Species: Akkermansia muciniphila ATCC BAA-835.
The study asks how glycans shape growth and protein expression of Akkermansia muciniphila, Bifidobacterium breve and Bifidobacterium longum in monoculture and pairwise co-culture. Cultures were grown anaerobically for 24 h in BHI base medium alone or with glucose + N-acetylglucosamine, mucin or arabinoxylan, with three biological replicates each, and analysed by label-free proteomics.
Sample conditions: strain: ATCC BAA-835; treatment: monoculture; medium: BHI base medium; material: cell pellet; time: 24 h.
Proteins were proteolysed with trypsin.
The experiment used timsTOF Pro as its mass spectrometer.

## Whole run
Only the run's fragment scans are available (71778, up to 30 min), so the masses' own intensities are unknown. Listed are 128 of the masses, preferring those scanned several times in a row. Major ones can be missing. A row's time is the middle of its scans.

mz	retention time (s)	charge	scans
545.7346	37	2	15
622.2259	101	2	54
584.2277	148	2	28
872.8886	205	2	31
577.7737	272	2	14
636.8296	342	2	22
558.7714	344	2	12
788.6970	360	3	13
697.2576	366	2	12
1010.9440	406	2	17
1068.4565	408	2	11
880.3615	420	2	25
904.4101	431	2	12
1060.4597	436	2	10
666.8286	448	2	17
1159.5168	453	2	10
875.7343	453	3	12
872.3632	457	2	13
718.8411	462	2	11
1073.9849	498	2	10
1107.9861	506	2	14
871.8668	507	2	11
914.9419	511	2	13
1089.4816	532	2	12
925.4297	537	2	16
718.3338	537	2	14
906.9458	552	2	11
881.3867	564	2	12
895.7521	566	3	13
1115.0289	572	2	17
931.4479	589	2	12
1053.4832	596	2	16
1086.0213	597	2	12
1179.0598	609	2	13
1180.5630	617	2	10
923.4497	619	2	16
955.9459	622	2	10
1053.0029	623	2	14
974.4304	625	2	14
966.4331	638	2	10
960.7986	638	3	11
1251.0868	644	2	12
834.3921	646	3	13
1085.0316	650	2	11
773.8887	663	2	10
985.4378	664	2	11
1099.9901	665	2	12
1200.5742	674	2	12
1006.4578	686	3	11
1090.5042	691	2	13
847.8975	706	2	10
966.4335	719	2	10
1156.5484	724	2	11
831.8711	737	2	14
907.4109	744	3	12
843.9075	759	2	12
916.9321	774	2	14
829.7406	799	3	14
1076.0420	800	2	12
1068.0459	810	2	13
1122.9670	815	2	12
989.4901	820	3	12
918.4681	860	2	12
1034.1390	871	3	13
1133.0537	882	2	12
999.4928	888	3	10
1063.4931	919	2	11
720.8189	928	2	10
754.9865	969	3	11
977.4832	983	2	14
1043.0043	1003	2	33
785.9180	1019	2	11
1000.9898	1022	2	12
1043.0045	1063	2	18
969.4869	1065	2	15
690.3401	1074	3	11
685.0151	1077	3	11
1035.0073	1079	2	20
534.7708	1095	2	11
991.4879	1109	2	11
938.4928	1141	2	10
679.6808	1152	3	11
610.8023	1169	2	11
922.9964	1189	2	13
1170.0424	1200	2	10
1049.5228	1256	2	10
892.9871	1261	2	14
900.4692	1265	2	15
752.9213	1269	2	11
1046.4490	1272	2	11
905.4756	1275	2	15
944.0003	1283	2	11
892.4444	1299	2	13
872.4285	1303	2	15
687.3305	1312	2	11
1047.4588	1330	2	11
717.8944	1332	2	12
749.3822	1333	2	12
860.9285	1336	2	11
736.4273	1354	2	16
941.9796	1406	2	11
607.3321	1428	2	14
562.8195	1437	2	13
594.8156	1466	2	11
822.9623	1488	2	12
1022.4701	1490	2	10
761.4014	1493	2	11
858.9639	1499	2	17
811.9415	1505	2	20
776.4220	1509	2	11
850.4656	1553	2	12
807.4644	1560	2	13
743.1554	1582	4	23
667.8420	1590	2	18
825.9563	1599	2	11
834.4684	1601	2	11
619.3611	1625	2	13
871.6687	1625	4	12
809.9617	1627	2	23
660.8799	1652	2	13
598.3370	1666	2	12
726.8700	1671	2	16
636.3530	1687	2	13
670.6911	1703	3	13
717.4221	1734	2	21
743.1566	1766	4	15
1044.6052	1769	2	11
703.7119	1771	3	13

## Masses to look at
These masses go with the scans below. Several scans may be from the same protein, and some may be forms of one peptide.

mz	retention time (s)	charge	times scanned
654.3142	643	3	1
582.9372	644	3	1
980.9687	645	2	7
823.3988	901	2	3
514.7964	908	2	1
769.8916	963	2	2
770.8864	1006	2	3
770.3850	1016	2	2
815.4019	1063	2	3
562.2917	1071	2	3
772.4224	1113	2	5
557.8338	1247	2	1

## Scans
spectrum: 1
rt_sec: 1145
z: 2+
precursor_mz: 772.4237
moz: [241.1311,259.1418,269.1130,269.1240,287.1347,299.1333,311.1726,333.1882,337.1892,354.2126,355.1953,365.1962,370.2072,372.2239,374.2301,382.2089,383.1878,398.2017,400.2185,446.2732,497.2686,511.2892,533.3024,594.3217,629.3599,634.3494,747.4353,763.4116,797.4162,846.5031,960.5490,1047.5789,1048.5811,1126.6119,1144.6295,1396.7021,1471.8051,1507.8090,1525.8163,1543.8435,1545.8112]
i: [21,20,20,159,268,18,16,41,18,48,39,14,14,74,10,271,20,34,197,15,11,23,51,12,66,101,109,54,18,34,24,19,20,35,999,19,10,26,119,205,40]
Peak labels:
333.19,y3
446.27,y4
533.30,y5
634.35,y6
747.44,y7
846.50,y8
960.55,y9
1047.58,y10
1144.63,y11
629.36,y12 2+
287.13,b3
400.22,b4
497.27,b5
797.42,b8
1126.61,y11-H2O
269.12,b3-H2O
382.21,b4-H2O
383.19,b4-NH3
259.14,a3
372.22,a4
763.41,parent-H2O 2+
1543.84,parent
299.13,int(PSN)
398.20,int(PSNV)
511.29,int(PSNVL)
1048.58,y10 13C
ID: ANTIPSNVLTSISAR (99%)

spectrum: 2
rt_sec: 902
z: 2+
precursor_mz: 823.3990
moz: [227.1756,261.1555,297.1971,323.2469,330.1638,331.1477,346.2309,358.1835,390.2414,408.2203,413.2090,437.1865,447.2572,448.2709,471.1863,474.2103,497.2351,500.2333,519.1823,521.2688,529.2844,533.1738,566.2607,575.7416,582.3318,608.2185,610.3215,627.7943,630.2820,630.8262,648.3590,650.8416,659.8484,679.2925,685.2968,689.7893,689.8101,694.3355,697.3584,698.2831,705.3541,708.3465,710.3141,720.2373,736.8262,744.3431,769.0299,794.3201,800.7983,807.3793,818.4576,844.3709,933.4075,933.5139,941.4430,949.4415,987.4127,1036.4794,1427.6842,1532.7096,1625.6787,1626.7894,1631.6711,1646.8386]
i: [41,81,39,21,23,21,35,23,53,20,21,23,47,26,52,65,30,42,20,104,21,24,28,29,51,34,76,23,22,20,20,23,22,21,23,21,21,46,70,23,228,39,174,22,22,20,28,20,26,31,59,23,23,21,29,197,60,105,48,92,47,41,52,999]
Peak labels:
261.16,y2
521.27,y4
705.35,y6
949.44,y8
1036.48,y9
710.31,y12 2+
1532.71,y13
227.18,b2
390.24,b3
447.26,b4
610.32,b5
697.36,b6
941.44,b8
582.33,a5
471.19,int(YGYS)
497.24,int(LYGY)
ID: ILYGYSPM[Oxidation]PSPYNK (99%)

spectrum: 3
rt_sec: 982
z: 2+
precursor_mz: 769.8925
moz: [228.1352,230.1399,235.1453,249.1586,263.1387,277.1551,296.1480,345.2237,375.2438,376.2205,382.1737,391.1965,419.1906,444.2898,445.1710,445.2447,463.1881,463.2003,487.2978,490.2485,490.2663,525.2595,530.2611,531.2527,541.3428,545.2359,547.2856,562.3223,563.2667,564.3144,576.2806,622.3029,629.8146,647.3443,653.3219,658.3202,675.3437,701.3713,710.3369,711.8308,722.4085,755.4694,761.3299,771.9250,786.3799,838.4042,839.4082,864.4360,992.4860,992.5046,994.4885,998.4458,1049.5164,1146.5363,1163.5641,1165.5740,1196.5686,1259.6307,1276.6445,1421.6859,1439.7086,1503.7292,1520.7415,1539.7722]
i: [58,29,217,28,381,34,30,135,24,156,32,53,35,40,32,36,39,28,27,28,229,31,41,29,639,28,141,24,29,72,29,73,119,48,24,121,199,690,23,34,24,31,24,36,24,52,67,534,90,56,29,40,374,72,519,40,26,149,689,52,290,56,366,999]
Peak labels:
345.22,y3
444.29,y4
541.34,y5
701.37,y6
864.44,y7
992.50,y8
1049.52,y9
525.26,y9 2+
1163.56,y10
1276.64,y11
1439.71,y12
263.14,b2
376.22,b3
490.27,b4
547.29,b5
675.34,b6
838.40,b7
998.45,b8
1146.54,y10-NH3
1259.63,y11-NH3
530.26,b5-NH3
658.32,b6-NH3
235.15,a2
647.34,a6
228.14,int(IN)
249.16,int(YI-CO)
277.16,int(YI)
391.20,int(YIN)
ID: VYINGQYC[Carbamidomethyl]PVLGR (99%)

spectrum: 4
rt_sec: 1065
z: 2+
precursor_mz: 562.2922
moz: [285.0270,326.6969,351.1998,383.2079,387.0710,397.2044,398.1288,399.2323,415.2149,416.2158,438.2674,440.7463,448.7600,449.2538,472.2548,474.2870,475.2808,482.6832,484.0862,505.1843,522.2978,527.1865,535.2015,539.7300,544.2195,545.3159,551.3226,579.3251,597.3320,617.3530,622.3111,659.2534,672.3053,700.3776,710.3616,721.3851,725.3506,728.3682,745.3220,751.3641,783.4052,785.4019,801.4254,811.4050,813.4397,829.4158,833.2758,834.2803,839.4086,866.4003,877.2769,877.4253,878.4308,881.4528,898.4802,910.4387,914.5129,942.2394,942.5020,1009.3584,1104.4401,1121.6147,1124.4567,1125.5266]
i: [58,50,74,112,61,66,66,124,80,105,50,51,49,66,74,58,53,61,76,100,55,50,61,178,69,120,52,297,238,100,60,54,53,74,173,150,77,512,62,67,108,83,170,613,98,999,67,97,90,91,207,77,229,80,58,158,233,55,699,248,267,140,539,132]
Peak labels:
725.35,y6
881.45,y7
399.23,b3
597.33,b5
728.37,b6
829.42,b7
415.21,b7 2+
942.50,b8
579.33,b5-H2O
710.36,b6-H2O
811.41,b7-H2O
700.38,a6
801.43,a7
914.51,a8
ID: ELRPTMTLY (99%)

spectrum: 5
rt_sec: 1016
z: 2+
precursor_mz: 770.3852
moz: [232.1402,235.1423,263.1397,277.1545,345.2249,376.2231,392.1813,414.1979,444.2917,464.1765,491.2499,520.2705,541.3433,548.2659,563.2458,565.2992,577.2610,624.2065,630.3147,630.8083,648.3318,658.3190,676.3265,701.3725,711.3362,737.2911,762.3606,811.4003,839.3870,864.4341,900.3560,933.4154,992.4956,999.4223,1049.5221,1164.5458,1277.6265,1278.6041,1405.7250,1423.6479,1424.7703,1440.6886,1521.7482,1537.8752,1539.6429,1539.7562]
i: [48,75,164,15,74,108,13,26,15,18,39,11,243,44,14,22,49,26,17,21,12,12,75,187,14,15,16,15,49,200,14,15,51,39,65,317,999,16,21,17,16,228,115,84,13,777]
Compared with scan 3, the neutral mass is about 0.99 Da heavier. Shared peaks include that scan's b3, y3, y4, y5, y6, y7, y8 and y9. Moved by the same mass: scan 3's b4 to 491.25, b5 to 548.27, b6 to 676.33, b7 to 839.39, b8 to 999.42.
Peak labels:
232.14,y2
345.22,y3
444.29,y4
541.34,y5
701.37,y6
864.43,y7
992.50,y8
1049.52,y9
1164.55,y10
1277.63,y11
1440.69,y12
263.14,b2
376.22,b3
491.25,b4
548.27,b5
676.33,b6
839.39,b7
999.42,b8
630.81,y11-NH3 2+
1423.65,y12-NH3
658.32,b6-H2O
235.14,a2
648.33,a6
811.40,a7
1539.76,parent
277.15,int(YI)
392.18,int(YIN[Deamidated])
414.20,int(IN[Deamidated]GQ)
464.18,int(N[Deamidated]GQY)
ID: VYIN[Deamidated]GQYC[Carbamidomethyl]PVLGR (99%)

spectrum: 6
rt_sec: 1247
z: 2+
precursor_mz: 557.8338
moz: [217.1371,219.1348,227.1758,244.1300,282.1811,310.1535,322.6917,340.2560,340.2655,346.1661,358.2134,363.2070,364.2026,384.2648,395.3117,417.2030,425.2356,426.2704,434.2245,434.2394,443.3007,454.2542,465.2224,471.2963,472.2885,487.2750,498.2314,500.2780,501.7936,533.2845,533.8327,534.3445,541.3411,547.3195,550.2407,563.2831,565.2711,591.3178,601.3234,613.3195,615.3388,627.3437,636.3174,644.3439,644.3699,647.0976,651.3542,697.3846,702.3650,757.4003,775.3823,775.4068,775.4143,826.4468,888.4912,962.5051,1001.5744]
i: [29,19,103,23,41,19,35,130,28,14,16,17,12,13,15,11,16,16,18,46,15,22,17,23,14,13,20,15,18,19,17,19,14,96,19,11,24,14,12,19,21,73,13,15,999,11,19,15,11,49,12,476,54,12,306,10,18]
Peak labels:
434.24,y4
547.32,y5
644.37,y6
322.69,y6 2+
775.41,y7
888.49,y8
1001.57,y9
227.18,b2
340.26,b3
471.30,b4
346.17,y3-NH3
417.20,y4-NH3
627.34,y6-NH3
757.40,y7-H2O
443.30,a4
282.18,int(PLA)
358.21,int(LIM)
ID: ILIMPLASTR (50%); alternatively ILLMPLASTR (50%)
The I/L forms fit the peaks equally well.

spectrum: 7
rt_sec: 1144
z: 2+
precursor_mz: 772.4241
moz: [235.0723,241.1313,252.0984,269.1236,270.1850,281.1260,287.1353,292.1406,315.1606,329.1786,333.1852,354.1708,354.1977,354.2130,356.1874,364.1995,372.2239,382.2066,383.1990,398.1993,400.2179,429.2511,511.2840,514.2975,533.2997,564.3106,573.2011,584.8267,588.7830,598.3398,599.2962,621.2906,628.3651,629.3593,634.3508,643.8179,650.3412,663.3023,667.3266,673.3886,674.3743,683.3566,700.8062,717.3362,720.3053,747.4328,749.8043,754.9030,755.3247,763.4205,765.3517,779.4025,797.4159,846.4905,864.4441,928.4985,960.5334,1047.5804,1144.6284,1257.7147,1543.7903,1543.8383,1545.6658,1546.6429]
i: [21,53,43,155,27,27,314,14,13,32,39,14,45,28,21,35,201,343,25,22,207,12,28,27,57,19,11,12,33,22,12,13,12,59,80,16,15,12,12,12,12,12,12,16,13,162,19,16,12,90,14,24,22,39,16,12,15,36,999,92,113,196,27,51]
Same precursor as scan 1 and at about the same time. Recurring here: scan 1's y5, y6, y7, y8, y9, y10, y11 and y12 2+.
Peak labels:
333.19,y3
533.30,y5
634.35,y6
747.43,y7
846.49,y8
960.53,y9
1047.58,y10
1144.63,y11
1257.71,y12
629.36,y12 2+
287.14,b3
400.22,b4
797.42,b8
429.25,y4-NH3
564.31,y11-NH3 2+
269.12,b3-H2O
382.21,b4-H2O
383.20,b4-NH3
779.40,b8-H2O
372.22,a4
763.42,parent-H2O 2+
1543.84,parent
329.18,int(NTI)
398.20,int(PSNV)
511.28,int(PSNVL)
ID: ANTIPSNVLTSISAR (99%)

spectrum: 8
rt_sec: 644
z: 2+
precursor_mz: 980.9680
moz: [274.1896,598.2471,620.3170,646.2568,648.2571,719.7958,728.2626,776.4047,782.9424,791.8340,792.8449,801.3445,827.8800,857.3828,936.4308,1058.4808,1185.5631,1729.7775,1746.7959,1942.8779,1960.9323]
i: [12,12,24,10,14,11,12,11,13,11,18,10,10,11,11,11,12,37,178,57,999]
Peak labels:
1746.80,y15
620.32,b6
776.40,b8
857.38,b15 2+
1729.78,y15-NH3
791.83,b14-H2O 2+
1960.93,parent
ID: TLPGNHGVSYNHC[Carbamidomethyl]YITK (90%)

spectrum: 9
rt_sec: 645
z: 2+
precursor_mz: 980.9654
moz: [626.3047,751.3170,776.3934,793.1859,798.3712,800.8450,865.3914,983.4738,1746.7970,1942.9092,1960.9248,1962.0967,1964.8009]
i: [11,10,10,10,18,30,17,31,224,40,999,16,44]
Peak labels:
1746.80,y15
776.39,b8
800.85,b14 2+
865.39,y15-NH3 2+
1960.92,parent
ID: TLPGNHGVSYNHC[Carbamidomethyl]YITK (60%)

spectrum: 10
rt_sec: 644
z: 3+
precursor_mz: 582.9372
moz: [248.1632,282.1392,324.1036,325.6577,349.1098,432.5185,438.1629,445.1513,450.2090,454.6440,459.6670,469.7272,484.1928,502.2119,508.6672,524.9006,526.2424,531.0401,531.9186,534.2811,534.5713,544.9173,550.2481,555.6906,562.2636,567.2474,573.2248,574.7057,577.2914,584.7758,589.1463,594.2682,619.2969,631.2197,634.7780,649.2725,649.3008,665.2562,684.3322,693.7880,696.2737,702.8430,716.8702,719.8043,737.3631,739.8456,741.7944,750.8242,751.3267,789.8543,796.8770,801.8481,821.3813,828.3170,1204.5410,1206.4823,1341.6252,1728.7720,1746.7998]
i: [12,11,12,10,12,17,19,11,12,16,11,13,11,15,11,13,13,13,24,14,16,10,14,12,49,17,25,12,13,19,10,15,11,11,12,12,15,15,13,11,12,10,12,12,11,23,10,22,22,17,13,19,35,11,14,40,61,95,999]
Peak labels:
248.16,y2
684.33,y5
821.38,y6
1341.63,y11
739.85,y12 2+
796.88,y13 2+
562.26,b6
649.30,b7
693.79,b12 2+
1206.48,b11-NH3
534.28,a6
1746.80,parent
ID: PGNHGVSYNHC[Carbamidomethyl]YITK (90%)

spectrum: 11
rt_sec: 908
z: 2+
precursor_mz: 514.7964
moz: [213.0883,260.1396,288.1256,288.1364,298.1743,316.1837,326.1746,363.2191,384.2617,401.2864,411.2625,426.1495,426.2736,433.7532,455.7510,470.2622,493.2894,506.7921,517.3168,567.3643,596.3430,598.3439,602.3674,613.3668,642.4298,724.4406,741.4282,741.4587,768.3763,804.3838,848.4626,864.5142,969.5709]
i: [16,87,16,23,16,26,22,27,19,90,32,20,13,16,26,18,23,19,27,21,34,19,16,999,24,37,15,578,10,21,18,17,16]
Peak labels:
401.29,y3
613.37,y5
741.46,y6
288.14,b2
384.26,y3-NH3
596.34,y5-NH3
724.44,y6-NH3
260.14,a2
213.09,int(PD)
ID: TWKPDILR (90%)

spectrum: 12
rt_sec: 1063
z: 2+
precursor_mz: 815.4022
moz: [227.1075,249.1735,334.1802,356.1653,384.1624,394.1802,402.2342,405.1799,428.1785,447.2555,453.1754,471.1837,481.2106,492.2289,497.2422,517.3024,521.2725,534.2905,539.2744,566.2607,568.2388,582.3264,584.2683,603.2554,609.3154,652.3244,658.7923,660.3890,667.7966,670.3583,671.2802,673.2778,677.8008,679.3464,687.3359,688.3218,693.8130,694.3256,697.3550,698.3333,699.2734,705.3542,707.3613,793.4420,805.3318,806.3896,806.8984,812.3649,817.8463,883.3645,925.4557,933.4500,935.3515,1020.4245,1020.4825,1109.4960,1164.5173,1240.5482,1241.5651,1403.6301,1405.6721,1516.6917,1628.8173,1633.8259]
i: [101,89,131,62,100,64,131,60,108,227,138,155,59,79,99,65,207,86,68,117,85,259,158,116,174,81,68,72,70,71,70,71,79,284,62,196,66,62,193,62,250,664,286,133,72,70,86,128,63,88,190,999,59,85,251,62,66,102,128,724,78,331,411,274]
Against scan 2, the neutral mass is about 15.99 Da lighter. Shared peaks include that scan's b4, b6, y4 and y6. Shifted by that mass: scan 2's b8 to 925.46, y8 to 933.45, y9 to 1020.48, y13 to 1516.69.
Peak labels:
521.27,y4
705.35,y6
933.45,y8
1020.48,y9
1240.55,y11
1403.63,y12
1516.69,y13
447.26,b4
697.36,b6
925.46,b8
687.34,y6-H2O
688.32,y6-NH3
693.81,y12-NH3 2+
679.35,b6-H2O
806.39,parent-H2O 2+
806.90,parent-NH3 2+
405.18,int(GYSP)
471.18,int(YGYS)
497.24,int(LYGY)
ID: ILYGYSPMPSPYNK (99%)

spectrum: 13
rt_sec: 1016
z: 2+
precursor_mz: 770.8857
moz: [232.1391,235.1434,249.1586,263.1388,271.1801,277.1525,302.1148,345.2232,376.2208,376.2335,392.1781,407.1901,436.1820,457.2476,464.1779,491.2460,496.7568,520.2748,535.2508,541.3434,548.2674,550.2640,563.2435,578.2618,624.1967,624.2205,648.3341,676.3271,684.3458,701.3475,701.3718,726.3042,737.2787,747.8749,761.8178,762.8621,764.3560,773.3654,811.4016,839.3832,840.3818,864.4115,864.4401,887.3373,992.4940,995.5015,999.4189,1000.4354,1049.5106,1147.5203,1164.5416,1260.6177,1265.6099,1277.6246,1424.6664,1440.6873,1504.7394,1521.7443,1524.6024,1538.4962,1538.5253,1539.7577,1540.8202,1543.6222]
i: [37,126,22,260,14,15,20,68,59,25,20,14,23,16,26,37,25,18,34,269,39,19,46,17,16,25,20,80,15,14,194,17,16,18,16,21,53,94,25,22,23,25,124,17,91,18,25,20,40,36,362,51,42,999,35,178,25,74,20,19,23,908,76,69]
Peak labels:
232.14,y2
345.22,y3
541.34,y5
701.37,y6
864.44,y7
992.49,y8
1049.51,y9
1164.54,y10
1277.62,y11
1440.69,y12
263.14,b2
376.22,b3
491.25,b4
548.27,b5
676.33,b6
839.38,b7
999.42,b8
684.35,y6-NH3
1147.52,y10-NH3
235.14,a2
520.27,a5
648.33,a6
1539.76,parent
249.16,int(YI-CO)
277.15,int(YI)
392.18,int(YIN[Deamidated])
464.18,int(N[Deamidated]GQY)
840.38,b7 13C
ID: VYIN[Deamidated]GQYC[Carbamidomethyl]PVLGR picked at isotope +1 (90%)

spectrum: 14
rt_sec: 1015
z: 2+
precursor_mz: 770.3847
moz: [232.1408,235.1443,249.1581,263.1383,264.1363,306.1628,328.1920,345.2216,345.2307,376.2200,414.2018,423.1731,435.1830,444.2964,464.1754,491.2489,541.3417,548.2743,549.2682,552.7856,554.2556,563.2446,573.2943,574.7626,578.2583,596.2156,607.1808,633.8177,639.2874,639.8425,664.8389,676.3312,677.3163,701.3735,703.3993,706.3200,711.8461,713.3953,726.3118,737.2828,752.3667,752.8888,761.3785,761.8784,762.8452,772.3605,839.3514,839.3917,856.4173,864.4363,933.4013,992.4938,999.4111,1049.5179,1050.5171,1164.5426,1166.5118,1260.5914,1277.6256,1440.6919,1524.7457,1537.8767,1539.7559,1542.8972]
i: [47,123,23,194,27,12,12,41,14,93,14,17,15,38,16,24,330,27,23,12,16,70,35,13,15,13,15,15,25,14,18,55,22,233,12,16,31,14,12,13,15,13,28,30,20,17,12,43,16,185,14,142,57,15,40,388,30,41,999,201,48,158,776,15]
The same precursor as scan 5 and at about the same time. The peaks in common include scan 5's y5, y6, y7, y8, y9, y10, y11 and y12.
Peak labels:
232.14,y2
345.22,y3
444.30,y4
541.34,y5
701.37,y6
864.44,y7
992.49,y8
1049.52,y9
1164.54,y10
1277.63,y11
1440.69,y12
263.14,b2
376.22,b3
491.25,b4
548.27,b5
676.33,b6
839.39,b7
999.41,b8
1260.59,y11-NH3
235.14,a2
761.38,parent-H2O 2+
1539.76,parent
464.18,int(N[Deamidated]GQY)
761.88,parent-H2O 2+ 13C
ID: VYIN[Deamidated]GQYC[Carbamidomethyl]PVLGR (99%)

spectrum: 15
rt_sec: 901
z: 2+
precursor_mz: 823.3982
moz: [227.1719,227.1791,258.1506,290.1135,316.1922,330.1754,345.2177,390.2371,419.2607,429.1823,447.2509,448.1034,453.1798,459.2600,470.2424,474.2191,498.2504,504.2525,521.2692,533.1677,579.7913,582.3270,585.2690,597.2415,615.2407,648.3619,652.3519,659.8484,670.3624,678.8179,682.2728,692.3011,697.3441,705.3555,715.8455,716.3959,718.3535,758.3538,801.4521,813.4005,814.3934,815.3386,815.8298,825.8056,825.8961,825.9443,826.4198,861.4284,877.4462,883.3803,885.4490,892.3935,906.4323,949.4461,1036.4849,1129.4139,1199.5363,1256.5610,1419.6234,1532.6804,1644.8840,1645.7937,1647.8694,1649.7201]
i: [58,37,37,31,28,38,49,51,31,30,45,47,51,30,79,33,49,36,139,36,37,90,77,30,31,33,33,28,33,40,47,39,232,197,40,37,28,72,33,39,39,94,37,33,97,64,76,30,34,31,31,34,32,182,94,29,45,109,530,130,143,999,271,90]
Same precursor as scan 2 and at about the same time. The peaks in common include that scan's b2, b3, b6, y4, y6, y8, y9 and y13.
Peak labels:
521.27,y4
705.36,y6
949.45,y8
1036.48,y9
1199.54,y10
1256.56,y11
1419.62,y12
1532.68,y13
227.17,b2
390.24,b3
697.34,b6
504.25,y4-NH3
885.45,y8-CH4SO
758.35,y13-NH3 2+
877.45,b8-CH4SO
814.39,parent-H2O 2+
1645.79,parent
429.18,int(SPM[Oxidation]P)
ID: ILYGYSPM[Oxidation]PSPYNK (99%)

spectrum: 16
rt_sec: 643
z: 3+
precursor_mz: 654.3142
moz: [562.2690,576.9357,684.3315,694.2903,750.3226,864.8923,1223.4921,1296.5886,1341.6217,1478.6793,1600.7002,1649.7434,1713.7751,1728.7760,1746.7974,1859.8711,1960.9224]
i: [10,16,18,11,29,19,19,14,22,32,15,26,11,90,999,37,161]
Peak labels:
684.33,y5
1341.62,y11
1478.68,y12
1649.74,y14
1746.80,y15
1859.87,y16
1600.70,b14
1713.78,b15
1728.78,y15-H2O
864.89,y15-H2O 2+
1960.92,parent
562.27,int(PGNHGV)
ID: TLPGNHGVSYNHC[Carbamidomethyl]YITK (99%)

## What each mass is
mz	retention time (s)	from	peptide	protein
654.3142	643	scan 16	TLPGNHGVSYNHC[Carbamidomethyl]YITK	Alanine racemase (B2UN53)
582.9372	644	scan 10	PGNHGVSYNHC[Carbamidomethyl]YITK	Alanine racemase (B2UN53)
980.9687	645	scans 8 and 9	TLPGNHGVSYNHC[Carbamidomethyl]YITK	Alanine racemase (B2UN53)
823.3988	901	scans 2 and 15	ILYGYSPM[Oxidation]PSPYNK	Alanine racemase (B2UN53)
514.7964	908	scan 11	TWKPDILR	queE
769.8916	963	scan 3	VYINGQYC[Carbamidomethyl]PVLGR	Alanine racemase (B2UN53)
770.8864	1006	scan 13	VYIN[Deamidated]GQYC[Carbamidomethyl]PVLGR picked at isotope +1	Alanine racemase (B2UN53)
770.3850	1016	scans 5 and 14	VYIN[Deamidated]GQYC[Carbamidomethyl]PVLGR	Alanine racemase (B2UN53)
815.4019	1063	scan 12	ILYGYSPMPSPYNK	Alanine racemase (B2UN53)
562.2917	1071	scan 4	ELRPTMTLY	Alanine racemase (B2UN53)
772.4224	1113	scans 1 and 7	ANTIPSNVLTSISAR	Alanine racemase (B2UN53)
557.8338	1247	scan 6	ILIMPLASTR (I or L uncertain)	queE

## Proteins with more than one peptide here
- Scans 1, 2, 3, 4, 5, 7, 8, 10, 12, 13, 14, 15 and 16: 6 peptides of Alanine racemase (Amuc_1850, B2UN53). These scans cover residues 224-246, 254-270, 297-309 and 347-361 of its 367 residues. Scan 9 may belong here too.
- Scans 6 and 11: 2 peptides of 7-carboxy-7-deazaguanine synthase (queE, B2UQ09). These scans cover residues 138-145 and 182-191 of its 227 residues.